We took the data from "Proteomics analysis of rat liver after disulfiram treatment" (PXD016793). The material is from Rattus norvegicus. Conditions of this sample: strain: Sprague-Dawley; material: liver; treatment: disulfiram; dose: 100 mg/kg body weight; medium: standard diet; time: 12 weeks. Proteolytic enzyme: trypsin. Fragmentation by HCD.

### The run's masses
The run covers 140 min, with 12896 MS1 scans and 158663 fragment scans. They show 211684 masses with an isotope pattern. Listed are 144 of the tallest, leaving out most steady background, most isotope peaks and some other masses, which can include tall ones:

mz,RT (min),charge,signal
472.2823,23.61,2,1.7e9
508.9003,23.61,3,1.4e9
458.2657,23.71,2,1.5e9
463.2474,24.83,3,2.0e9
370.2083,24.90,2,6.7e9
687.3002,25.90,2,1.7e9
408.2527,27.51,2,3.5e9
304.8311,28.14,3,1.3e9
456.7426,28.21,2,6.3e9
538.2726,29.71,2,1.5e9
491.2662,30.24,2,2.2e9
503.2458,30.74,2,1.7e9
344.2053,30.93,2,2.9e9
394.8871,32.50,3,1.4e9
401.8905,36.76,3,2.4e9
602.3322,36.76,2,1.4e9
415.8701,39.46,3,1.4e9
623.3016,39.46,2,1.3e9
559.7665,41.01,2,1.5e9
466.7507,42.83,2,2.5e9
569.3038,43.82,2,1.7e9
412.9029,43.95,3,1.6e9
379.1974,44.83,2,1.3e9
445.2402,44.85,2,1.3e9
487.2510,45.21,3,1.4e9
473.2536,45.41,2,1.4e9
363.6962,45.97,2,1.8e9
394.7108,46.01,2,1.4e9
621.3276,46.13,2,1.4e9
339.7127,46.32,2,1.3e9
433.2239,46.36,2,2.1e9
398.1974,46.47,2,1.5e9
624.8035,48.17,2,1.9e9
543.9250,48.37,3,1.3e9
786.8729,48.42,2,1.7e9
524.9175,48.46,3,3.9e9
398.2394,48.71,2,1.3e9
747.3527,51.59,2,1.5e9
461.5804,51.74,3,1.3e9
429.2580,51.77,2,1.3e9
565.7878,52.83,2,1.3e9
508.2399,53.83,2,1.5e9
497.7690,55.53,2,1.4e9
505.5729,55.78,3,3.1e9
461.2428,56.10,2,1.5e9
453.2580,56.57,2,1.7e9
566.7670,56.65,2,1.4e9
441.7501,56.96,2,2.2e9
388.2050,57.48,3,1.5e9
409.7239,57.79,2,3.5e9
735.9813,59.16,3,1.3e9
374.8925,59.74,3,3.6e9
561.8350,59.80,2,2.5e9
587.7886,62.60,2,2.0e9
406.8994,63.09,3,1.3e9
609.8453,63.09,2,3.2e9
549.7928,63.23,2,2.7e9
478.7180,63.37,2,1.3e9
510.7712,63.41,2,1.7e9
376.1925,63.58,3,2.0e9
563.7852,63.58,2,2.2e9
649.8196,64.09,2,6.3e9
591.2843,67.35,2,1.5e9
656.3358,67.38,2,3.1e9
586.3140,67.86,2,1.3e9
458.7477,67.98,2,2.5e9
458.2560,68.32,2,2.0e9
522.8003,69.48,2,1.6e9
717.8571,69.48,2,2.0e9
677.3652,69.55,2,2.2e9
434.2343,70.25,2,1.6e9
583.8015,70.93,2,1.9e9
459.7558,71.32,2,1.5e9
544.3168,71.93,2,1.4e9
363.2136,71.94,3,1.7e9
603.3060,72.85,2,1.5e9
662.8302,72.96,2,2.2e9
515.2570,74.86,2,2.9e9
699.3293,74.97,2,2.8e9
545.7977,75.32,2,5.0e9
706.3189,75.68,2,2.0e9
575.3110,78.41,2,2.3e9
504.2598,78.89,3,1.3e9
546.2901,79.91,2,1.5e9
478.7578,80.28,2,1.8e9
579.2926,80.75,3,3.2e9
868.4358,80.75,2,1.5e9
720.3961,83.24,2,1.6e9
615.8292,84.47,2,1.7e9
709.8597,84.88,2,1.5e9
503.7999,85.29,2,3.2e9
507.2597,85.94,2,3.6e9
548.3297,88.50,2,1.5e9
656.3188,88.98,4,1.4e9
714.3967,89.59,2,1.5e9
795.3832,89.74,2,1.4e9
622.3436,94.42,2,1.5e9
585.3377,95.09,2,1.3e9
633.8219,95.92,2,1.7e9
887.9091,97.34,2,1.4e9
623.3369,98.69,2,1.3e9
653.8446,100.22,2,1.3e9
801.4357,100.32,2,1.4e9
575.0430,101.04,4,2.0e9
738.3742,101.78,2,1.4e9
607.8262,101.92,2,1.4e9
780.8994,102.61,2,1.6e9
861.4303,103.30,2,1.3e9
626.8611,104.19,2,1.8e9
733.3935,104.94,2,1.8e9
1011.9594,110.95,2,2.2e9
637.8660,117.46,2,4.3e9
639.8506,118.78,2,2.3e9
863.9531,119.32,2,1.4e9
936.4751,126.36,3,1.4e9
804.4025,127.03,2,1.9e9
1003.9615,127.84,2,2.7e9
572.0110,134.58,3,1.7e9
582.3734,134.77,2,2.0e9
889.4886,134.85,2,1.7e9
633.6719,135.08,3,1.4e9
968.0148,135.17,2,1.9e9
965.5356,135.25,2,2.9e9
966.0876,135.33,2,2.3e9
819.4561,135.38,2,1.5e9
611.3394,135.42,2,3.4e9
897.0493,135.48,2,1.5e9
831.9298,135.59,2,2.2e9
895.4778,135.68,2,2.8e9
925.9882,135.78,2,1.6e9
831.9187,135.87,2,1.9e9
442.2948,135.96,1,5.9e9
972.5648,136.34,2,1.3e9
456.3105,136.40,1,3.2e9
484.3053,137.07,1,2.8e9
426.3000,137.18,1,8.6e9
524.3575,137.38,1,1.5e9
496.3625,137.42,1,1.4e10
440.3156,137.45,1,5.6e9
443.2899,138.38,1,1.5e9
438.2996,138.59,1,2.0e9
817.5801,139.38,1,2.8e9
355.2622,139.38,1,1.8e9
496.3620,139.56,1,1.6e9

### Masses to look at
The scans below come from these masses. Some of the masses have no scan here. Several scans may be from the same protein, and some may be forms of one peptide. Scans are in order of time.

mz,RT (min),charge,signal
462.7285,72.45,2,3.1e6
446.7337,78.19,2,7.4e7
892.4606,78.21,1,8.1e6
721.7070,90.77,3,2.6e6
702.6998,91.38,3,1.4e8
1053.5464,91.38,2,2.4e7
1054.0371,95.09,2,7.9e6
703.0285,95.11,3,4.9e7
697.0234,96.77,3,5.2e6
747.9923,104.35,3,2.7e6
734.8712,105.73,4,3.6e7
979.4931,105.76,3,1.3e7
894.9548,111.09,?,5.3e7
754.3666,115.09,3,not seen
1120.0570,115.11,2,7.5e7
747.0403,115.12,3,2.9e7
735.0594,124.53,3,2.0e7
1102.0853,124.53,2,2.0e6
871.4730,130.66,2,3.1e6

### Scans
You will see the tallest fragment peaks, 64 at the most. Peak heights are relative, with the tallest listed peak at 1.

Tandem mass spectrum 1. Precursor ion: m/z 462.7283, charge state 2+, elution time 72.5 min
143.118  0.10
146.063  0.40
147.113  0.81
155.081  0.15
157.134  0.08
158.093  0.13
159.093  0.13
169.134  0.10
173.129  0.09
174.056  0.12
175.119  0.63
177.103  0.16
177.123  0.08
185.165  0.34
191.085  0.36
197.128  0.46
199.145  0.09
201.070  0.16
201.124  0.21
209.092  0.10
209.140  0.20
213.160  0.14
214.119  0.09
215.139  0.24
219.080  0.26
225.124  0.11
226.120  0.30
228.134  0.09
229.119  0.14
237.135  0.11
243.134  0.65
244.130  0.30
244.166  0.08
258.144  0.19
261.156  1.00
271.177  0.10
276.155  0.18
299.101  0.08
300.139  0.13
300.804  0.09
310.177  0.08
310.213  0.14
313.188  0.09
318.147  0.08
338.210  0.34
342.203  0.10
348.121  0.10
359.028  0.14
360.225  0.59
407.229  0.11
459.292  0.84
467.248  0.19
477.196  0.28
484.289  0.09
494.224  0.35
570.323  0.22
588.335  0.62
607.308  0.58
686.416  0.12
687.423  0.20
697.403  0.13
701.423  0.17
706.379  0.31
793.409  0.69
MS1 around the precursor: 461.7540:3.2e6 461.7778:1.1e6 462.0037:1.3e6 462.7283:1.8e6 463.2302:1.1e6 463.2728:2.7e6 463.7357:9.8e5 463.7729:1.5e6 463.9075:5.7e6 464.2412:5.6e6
Peaks accounted for:
y1 147.113
immonium W 159.093
a2 191.085
b2-H2O 201.070
b2 219.080
y2-H2O 258.144
y2 276.155
b3-H2O 300.139
b3 318.147
y3-NH3 477.196
y3 494.224
y4 607.308
y5 706.379
y6 793.409
Sequence: MSVIW[+31.9898]EK - fairly high, 90%
From: Dihydropyrimidinase (Dpys, Q63150)

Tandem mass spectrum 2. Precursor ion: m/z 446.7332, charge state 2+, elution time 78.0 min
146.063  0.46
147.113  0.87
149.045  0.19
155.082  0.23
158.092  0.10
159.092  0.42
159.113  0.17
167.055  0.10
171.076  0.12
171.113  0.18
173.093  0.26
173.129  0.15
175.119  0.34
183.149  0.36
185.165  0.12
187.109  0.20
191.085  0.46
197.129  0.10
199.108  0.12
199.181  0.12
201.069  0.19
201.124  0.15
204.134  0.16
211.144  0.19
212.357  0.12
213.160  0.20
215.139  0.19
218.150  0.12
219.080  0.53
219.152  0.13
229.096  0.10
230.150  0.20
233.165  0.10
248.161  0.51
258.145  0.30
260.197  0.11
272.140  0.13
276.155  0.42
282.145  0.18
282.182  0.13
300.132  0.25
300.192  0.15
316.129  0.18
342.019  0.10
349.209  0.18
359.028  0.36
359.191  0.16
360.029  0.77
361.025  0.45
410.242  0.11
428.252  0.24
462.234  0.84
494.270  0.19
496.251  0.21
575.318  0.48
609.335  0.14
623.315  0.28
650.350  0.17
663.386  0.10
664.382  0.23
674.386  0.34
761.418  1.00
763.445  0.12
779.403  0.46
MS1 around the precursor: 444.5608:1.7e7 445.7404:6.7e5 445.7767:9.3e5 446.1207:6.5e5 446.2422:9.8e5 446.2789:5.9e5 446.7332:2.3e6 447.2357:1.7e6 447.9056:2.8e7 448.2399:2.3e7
Relative to scan 1, the neutral mass is about 31.99 Da lighter. Shared peaks include scan 1's b2, y1 and y2. Shifted by that mass: that scan's y3 to 462.234, y4 to 575.318, y5 to 674.386, y6 to 761.418.
Peaks accounted for:
y1 147.113
immonium W 159.092
a2 191.085
b2-H2O 201.069
b2 219.080
y2-H2O 258.145
y2 276.155
internal SVI-H2O 282.182
internal SVI 300.192
y3 462.234
y4 575.318
y5 674.386
y6 761.418
Sequence: MSVIWEK - high, 99%
From: Dihydropyrimidinase (Dpys, Q63150)

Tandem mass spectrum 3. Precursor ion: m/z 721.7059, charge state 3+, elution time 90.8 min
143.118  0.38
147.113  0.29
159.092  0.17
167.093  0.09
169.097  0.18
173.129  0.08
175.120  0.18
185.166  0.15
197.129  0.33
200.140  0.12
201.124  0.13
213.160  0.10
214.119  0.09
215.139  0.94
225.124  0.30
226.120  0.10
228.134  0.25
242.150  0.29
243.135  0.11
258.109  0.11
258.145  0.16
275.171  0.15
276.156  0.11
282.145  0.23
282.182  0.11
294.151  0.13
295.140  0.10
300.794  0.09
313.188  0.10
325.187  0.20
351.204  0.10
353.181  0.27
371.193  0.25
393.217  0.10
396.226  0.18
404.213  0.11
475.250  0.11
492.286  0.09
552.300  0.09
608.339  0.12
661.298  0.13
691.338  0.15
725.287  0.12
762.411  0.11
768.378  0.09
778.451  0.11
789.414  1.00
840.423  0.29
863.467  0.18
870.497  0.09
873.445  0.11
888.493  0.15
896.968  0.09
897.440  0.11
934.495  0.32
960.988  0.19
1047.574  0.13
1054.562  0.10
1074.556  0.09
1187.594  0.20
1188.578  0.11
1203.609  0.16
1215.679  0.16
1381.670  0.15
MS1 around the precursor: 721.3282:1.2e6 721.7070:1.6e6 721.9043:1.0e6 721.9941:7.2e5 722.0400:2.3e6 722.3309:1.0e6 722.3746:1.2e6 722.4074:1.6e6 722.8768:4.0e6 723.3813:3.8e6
Peaks accounted for:
y1 147.113
y2-H2O 200.140
y2-NH3 201.124
a2 215.139
b2-H2O 225.124
internal IGA 242.150
b2 243.135
internal AEG 258.109
y3-NH3 258.145
y3 275.171
b3-H2O 282.145
internal IAQ 313.188
b4-H2O 353.181
b4 371.193
y4 404.213
y5 475.250
y13(2+) 691.338
y16(2+) 840.423
y17(2+) 896.968
y19(2+) 960.988
b10 1047.574
y12 1187.594
y13 1381.670
Sequence: EIGAIAQVH[+57.0215]AENGDLIAEGAK - fairly high, 90%
From: Dihydropyrimidinase (Dpys, Q63150)

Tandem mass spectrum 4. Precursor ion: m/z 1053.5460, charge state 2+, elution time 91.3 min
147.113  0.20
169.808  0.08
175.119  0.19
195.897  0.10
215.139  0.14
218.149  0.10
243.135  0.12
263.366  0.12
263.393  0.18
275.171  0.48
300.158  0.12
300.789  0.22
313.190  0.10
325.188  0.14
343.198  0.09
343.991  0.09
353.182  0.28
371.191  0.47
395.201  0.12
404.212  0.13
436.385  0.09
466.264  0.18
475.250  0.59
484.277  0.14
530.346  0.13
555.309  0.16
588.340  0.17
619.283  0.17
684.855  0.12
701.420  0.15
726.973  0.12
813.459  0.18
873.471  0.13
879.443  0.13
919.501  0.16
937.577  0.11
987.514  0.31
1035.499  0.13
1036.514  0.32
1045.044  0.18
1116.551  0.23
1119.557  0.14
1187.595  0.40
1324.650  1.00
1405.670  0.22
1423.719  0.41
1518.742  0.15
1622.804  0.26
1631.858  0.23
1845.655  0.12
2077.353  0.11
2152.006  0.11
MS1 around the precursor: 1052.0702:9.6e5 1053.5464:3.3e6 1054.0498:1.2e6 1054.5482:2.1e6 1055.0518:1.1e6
Relative to scan 3, this peptide measures about 57.02 Da lighter. Recurring here: scan 3's b2, b4, y1, y3, y4, y5 and y12. Shifted by that mass: that scan's y13 to 1324.650.
Peaks accounted for:
y1 147.113
a2 215.139
y2 218.149
b2 243.135
y3 275.171
b3 300.158
internal IAQ 313.190
a4 343.198
b4-H2O 353.182
b4 371.191
y4 404.212
b5-H2O 466.264
y5 475.250
b5 484.277
b6 555.309
y6 588.340
y7 701.420
y9 873.471
b9 919.501
y10 987.514
precursor-NH3(2+) 1045.044
y11 1116.551
b11 1119.557
y12 1187.595
y13 1324.650
b14 1405.670
y14 1423.719
b15 1518.742
y16 1622.804
b16 1631.858
Sequence: EIGAIAQVHAENGDLIAEGAK - high, 99%
From: Dihydropyrimidinase (Dpys, Q63150)

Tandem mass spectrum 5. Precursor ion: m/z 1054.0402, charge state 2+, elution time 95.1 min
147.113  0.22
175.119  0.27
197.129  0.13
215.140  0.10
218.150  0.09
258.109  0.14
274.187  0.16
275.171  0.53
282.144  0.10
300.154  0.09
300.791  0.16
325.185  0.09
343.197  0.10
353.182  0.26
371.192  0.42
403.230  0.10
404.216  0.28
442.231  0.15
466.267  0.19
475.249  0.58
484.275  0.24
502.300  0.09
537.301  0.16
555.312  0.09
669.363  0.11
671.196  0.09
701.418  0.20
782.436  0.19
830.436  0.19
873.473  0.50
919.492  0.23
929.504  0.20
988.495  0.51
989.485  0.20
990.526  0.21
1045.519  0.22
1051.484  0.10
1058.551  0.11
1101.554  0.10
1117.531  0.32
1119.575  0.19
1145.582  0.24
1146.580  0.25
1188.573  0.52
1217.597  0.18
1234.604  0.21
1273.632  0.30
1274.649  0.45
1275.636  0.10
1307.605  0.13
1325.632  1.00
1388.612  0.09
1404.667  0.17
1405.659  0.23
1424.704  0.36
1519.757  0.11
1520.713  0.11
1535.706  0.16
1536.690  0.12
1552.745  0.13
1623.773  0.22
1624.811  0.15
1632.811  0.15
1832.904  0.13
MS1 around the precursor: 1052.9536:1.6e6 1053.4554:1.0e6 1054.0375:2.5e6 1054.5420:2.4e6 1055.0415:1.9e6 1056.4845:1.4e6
Compared with scan 4, the neutral mass is about 0.99 Da heavier. Recurring here: that scan's b11, y1, y2, y3, y4, y5, y7 and y9. Shifted by that mass: scan 4's b15 to 1519.757, y10 to 988.495, y11 to 1117.531, y12 to 1188.573, y13 to 1325.632.
Peaks accounted for:
y1 147.113
a2 215.140
y2 218.150
internal AEG 258.109
y3 275.171
b3-H2O 282.144
b3 300.154
a4 343.197
b4-H2O 353.182
b4 371.192
y4 404.216
b5-H2O 466.267
y5 475.249
b5 484.275
b6-H2O 537.301
b6 555.312
y7 701.418
b8 782.436
y9 873.473
b9 919.492
y10 988.495
b10 990.526
precursor-NH3(2+) 1045.519
b11-H2O 1101.554
y11 1117.531
b11 1119.575
y12 1188.573
b12-NH3 1217.597
b12 1234.604
b13-H2O 1273.632
y13-H2O 1307.605
y13 1325.632
y14 1424.704
b15 1519.757
y15-NH3 1535.706
y15 1552.745
y16 1623.773
b16 1632.811
b18 1832.904
Sequence: EIGAIAQVHAEN[+0.9840]GDLIAEGAK - high, 99%
From: Dihydropyrimidinase (Dpys, Q63150)

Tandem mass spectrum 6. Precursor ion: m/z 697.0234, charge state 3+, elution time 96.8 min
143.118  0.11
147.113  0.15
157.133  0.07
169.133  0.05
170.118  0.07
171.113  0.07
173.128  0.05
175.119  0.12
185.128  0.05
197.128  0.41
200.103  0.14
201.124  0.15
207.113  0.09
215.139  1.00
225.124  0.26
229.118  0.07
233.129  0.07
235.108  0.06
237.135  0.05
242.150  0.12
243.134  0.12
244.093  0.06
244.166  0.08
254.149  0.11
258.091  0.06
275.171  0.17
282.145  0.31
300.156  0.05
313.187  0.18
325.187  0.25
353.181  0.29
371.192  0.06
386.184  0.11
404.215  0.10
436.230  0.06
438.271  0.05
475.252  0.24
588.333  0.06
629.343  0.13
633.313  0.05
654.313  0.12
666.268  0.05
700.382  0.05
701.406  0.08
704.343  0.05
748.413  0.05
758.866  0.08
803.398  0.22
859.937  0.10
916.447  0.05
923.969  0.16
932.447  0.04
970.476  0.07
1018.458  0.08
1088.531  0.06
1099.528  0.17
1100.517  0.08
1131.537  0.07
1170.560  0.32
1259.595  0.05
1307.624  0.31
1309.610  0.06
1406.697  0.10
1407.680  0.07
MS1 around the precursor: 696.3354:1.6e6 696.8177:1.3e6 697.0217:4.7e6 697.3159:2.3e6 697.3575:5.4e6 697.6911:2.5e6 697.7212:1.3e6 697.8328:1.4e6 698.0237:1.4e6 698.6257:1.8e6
Against scan 4, the neutral mass is about 17.03 Da lighter. Recurring here: that scan's b2, b3, b4, y1, y3, y4, y5 and y6. Moved by the same mass: that scan's y10 to 970.476, y11 to 1099.528, y12 to 1170.560, y13 to 1307.624, y14 to 1406.697.
Peaks accounted for:
internal IG-CO 143.118
y1 147.113
internal AI-CO 157.133
internal IG 171.113
internal AI 185.128
internal AQ 200.103
y2-NH3 201.124
a2 215.139
b2-H2O 225.124
internal DL 229.118
internal VH 237.135
internal IGA 242.150
b2 243.134
y3 275.171
b3-H2O 282.145
b3 300.156
internal IAQ 313.187
b4-H2O 353.181
b4 371.192
y4 404.215
internal AQVH 436.230
y5 475.252
y6 588.333
y13(2+) 654.313
y15-H2O(2+) 758.866
y16(2+) 803.398
y17(2+) 859.937
y19(2+) 923.969
y10 970.476
y11 1099.528
y12 1170.560
y13 1307.624
y14 1406.697
Sequence: EIGAIAQVHAEN[-17.0265]GDLIAEGAK - medium, 70%
From: Dihydropyrimidinase (Dpys, Q63150), if the peptide is right

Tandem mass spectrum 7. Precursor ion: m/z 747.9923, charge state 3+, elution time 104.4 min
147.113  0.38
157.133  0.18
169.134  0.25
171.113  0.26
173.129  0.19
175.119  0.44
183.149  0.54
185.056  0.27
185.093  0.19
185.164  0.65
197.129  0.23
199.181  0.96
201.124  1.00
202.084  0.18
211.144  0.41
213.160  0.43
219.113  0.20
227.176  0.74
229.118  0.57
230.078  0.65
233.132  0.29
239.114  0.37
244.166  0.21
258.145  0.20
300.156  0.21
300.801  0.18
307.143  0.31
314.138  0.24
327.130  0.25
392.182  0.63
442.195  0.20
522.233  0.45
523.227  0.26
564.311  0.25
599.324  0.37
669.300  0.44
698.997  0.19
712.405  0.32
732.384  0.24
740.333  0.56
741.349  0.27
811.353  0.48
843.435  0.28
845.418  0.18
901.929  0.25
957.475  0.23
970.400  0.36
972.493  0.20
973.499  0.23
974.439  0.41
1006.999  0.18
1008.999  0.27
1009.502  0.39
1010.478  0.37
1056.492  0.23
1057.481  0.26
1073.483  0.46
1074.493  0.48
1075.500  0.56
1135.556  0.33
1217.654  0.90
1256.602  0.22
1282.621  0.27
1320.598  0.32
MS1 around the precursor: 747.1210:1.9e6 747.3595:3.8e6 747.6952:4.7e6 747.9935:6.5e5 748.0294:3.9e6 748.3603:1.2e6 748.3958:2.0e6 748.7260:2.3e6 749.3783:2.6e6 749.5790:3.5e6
Peaks accounted for:
y1 147.113
a2 201.124
b2 229.118
y2 307.143
b3 392.182
y4 522.233
b4 523.227
y5 669.300
y6 740.333
y8 974.439
y9-CH4SO 1057.481
Sequence: DLYMVQDQQM[+15.9949]YAAFSQC[+57.0215]K - fairly high, 95%
From: Dihydropyrimidinase (Dpys, Q63150)

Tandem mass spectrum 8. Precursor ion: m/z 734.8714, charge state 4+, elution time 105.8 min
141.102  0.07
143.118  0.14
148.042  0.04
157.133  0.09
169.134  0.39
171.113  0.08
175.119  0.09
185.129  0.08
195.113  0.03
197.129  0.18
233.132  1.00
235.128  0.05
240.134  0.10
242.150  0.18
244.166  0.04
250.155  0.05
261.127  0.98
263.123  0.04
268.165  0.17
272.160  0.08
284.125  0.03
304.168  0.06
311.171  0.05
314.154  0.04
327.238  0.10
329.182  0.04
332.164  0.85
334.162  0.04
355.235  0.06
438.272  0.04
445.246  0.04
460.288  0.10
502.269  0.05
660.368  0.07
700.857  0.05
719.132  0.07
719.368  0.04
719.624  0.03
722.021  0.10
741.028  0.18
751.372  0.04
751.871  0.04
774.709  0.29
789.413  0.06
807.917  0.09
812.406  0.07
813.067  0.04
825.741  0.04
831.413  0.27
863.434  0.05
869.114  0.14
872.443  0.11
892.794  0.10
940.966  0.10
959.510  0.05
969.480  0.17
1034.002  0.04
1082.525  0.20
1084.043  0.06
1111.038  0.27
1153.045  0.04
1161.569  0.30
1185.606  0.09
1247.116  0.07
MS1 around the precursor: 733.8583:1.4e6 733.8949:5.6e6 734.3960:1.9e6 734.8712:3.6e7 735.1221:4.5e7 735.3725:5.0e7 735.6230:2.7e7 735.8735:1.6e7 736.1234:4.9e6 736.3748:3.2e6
Peaks accounted for:
internal LG-CO 143.118
internal LA-CO 157.133
internal LG 171.113
y1 175.119
internal LA 185.129
b2-CH4SO 197.129
a2 233.132
internal ALG 242.150
b2 261.127
b3-CH4SO 268.165
internal GIT 272.160
internal GPE 284.125
a3 304.168
b3-H2O 314.154
internal GITG 329.182
b3 332.164
internal LALG 355.235
b5-CH4SO 438.272
b4 445.246
y4 460.288
b5 502.269
y6 660.368
y19(3+) 722.021
y20(3+) 741.028
y13(2+) 751.372
y13(2+) 13C 751.871
y21(3+) 774.709
y7 789.413
y14(2+) 807.917
y22(3+) 812.406
y23(3+) 831.413
y15-H2O(2+) 863.434
y24(3+) 869.114
y15(2+) 872.443
y25(3+) 892.794
y16(2+) 940.966
y9 959.510
y17(2+) 969.480
y18(2+) 1034.002
y19(2+) 1082.525
y20(2+) 1111.038
y21-NH3(2+) 1153.045
y21(2+) 1161.569
y11 1185.606
Sequence: M[+15.9949]LALGITGPEGHELC[+57.0215]RPEAVEAEATLR - high, 99%
From: Dihydropyrimidinase (Dpys, Q63150)

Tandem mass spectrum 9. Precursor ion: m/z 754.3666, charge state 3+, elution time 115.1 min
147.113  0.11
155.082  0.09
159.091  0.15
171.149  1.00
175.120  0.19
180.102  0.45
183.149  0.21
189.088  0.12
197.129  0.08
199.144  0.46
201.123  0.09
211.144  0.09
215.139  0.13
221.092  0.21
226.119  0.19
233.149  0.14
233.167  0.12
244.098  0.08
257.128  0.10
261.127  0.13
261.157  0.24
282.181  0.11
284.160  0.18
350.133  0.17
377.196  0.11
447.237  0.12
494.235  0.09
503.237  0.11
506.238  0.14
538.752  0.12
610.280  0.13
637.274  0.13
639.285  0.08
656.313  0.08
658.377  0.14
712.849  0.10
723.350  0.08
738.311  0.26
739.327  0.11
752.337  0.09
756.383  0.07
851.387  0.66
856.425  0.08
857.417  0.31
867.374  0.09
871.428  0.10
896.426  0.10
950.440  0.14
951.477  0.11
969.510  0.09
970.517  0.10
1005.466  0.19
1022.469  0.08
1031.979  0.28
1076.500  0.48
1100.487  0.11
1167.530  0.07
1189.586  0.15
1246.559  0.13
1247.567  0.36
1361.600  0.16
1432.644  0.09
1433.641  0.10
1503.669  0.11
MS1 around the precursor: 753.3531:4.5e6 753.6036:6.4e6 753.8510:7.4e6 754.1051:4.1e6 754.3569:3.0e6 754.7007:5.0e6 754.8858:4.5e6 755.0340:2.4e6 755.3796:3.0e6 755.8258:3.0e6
Peaks accounted for:
y1 147.113
immonium W 159.091
a2 171.149
b2 199.144
y2 261.157
internal PIA 282.181
internal YGE 350.133
y3 447.237
y14(2+) 752.337
y16(2+) 857.417
y7 896.426
y18(2+) 950.440
y19(2+) 1031.979
y12 1361.600
y13 1432.644
y13 13C 1433.641
y14 1503.669
Sequence: VVYGEPIAAGLGTDGTQYWNK + a sodium ion in place of a proton (+21.982 Da) (site open) - fairly high, 90%
From: Dihydropyrimidinase (Dpys, Q63150)

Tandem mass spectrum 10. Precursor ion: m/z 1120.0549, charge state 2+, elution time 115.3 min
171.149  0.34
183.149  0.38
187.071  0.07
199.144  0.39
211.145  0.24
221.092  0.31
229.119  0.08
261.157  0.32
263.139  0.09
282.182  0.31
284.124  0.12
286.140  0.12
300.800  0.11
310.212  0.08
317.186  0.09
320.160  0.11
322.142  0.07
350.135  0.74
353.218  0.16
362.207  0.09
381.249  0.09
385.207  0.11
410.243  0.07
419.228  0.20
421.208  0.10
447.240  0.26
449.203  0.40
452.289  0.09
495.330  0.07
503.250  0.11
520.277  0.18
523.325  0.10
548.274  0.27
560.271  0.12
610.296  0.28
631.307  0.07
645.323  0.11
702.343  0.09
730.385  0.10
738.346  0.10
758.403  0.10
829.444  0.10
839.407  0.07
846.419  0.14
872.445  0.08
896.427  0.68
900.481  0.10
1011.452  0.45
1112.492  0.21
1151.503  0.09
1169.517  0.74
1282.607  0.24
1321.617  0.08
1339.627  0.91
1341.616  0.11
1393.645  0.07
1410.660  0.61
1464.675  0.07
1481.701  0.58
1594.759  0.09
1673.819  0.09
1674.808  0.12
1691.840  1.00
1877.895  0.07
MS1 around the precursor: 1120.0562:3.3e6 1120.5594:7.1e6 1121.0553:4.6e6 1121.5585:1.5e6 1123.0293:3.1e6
Relative to scan 9, this peptide measures about 21.98 Da lighter. Shared peaks include that scan's b2, y2, y3 and y7. Moved by the same mass, divided by the ion's charge: scan 9's y12 to 1339.627, y13 to 1410.660, y14 to 1481.701, y16(2+) to 846.419.
Peaks accounted for:
a2 171.149
internal PI-CO 183.149
internal GE 187.071
b2 199.144
internal PI 211.145
internal YG 221.092
y2 261.157
internal VY 263.139
internal PIA 282.182
internal GEP 284.124
internal VYG 320.160
internal YGE 350.135
internal PIAA 353.218
b3 362.207
internal PIAAG 410.243
b4 419.228
y3 447.240
internal VYGE 449.203
a5 520.277
internal PIAAGL 523.325
b5 548.274
y4 610.296
b6 645.323
y5 738.346
b7 758.403
b8 829.444
y6 839.407
y16(2+) 846.419
y7 896.427
b9 900.481
y8 1011.452
y9 1112.492
y10-H2O 1151.503
y10 1169.517
y11 1282.607
y12-H2O 1321.617
y12 1339.627
y13-NH3 1393.645
y13 1410.660
y14-NH3 1464.675
y14 1481.701
y15 1594.759
y16-H2O 1673.819
y16-NH3 1674.808
y16 1691.840
y18 1877.895
Sequence: VVYGEPIAAGLGTDGTQYWNK - high, 99%
From: Dihydropyrimidinase (Dpys, Q63150)

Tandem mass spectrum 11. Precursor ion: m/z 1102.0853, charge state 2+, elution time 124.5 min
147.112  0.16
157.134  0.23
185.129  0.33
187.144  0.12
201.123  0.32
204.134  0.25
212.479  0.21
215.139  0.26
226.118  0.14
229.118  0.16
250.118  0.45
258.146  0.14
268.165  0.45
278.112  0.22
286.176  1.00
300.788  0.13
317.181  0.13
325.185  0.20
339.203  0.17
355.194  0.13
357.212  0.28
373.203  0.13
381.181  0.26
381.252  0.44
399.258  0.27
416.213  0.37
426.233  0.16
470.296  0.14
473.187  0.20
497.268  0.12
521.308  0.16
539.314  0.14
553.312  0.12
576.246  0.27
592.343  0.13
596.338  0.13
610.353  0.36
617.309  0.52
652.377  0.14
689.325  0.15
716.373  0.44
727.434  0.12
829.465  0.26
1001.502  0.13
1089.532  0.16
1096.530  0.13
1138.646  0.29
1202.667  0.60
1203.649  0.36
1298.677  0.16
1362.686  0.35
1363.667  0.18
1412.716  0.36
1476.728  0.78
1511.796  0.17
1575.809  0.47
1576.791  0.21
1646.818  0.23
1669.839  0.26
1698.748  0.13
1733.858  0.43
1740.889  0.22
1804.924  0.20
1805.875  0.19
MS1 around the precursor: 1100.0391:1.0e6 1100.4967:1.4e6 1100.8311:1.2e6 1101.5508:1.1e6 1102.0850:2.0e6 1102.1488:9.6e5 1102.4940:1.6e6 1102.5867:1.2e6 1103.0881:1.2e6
Peaks accounted for:
y1 147.112
a2 157.134
b2 185.129
internal IT-CO 187.144
internal IT 215.139
internal SAV 258.146
b3-H2O 268.165
b3 286.176
y3-CH4SO 317.181
y3 381.181
b4-H2O 381.252
b4 399.258
b5 470.296
b6-H2O 539.314
y5-CH4SO 553.312
b7-H2O 610.353
y5 617.309
y6-CH4SO 652.377
y6 716.373
b8 727.434
y7 829.465
b10 1001.502
y10 1202.667
y11 1362.686
y12 1476.728
y13-CH4SO 1511.796
y13 1575.809
y14 1646.818
y15 1733.858
y16 1804.924
Sequence: AITIASAVNC[+57.0215]PLYIVHVM[+15.9949]SK - high, 99%
From: Dihydropyrimidinase (Dpys, Q63150)

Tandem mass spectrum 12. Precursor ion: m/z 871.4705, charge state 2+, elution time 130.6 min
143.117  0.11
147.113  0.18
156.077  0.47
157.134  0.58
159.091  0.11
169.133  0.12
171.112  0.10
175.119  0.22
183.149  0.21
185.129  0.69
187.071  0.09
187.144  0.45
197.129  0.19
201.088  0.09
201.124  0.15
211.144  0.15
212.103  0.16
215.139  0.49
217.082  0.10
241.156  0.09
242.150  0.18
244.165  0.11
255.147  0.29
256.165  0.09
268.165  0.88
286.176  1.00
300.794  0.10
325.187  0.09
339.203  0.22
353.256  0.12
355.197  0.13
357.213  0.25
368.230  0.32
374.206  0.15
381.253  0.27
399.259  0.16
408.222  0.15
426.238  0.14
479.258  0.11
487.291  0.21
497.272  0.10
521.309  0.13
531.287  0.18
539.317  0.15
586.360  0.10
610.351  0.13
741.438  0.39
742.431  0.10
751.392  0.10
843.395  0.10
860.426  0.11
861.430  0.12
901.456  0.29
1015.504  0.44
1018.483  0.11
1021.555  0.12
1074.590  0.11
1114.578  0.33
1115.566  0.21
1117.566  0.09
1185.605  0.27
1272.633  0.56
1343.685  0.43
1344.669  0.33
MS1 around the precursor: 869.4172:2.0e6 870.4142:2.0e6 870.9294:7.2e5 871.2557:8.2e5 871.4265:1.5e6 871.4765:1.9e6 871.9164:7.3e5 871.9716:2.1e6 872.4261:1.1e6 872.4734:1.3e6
Against scan 11, the neutral mass is about 461.23 Da lighter. Shared peaks include scan 11's b2, b3 and b4. Moved by the same mass: scan 11's y5 to 156.077 (y1 here), y6 to 255.147 (y2 here), y7 to 368.230 (y3 here), y10 to 741.438 (y6 here), y11 to 901.456 (y7 here).
Peaks accounted for:
internal AV-CO 143.117
y1 156.077
a2 157.134
internal AV 171.112
internal PL-CO 183.149
b2 185.129
internal IT-CO 187.144
internal IT-H2O 197.129
internal PL 211.144
internal IT 215.139
y2 255.147
b3-H2O 268.165
b3 286.176
y3 368.230
internal PLY 374.206
b4-H2O 381.253
b4 399.259
internal PLYI 487.291
y4 531.287
b6-H2O 539.317
internal PLYIV 586.360
b7-H2O 610.351
y6 741.438
y7 901.456
y8 1015.504
y9 1114.578
y10 1185.605
y11 1272.633
y12 1343.685
Sequence: AITIASAVNC[+57.0215]PLYIVH - high, 99%
From: Dihydropyrimidinase (Dpys, Q63150)

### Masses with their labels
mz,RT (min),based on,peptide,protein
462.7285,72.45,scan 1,MSVIW[+31.9898]EK,Dpys
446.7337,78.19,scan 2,MSVIWEK,Dpys
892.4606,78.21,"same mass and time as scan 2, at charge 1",MSVIWEK,Dpys
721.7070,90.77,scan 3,EIGAIAQVH[+57.0215]AENGDLIAEGAK,Dpys
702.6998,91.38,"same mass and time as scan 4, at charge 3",EIGAIAQVHAENGDLIAEGAK,Dpys
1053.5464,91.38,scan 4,EIGAIAQVHAENGDLIAEGAK,Dpys
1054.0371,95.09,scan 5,EIGAIAQVHAEN[+0.9840]GDLIAEGAK,Dpys
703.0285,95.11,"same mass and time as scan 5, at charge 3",EIGAIAQVHAEN[+0.9840]GDLIAEGAK,Dpys
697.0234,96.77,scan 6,EIGAIAQVHAEN[-17.0265]GDLIAEGAK (uncertain),"Dpys, if the peptide is right"
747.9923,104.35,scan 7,DLYMVQDQQM[+15.9949]YAAFSQC[+57.0215]K,Dpys
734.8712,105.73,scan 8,M[+15.9949]LALGITGPEGHELC[+57.0215]RPEAVEAEATLR,Dpys
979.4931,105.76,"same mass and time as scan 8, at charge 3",M[+15.9949]LALGITGPEGHELC[+57.0215]RPEAVEAEATLR,Dpys
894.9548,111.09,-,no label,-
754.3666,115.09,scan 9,"VVYGEPIAAGLGTDGTQYWNK and a sodium ion in place of a proton (+21.982 Da), position not fixed by the fragments",Dpys
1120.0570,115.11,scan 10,VVYGEPIAAGLGTDGTQYWNK,Dpys
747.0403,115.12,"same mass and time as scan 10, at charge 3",VVYGEPIAAGLGTDGTQYWNK,Dpys
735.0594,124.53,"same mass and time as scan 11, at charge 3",AITIASAVNC[+57.0215]PLYIVHVM[+15.9949]SK,Dpys
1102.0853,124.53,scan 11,AITIASAVNC[+57.0215]PLYIVHVM[+15.9949]SK,Dpys
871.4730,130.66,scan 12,AITIASAVNC[+57.0215]PLYIVH,Dpys

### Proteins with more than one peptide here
- Scans 1, 2, 3, 4, 5, 7, 8, 9, 10, 11 and 12: 7 peptides of Dihydropyrimidinase (Dpys, Q63150). These scans cover residues 166-204, 206-252, 267-287 and 356-362 of its 519 residues. Scan 6 may belong here too.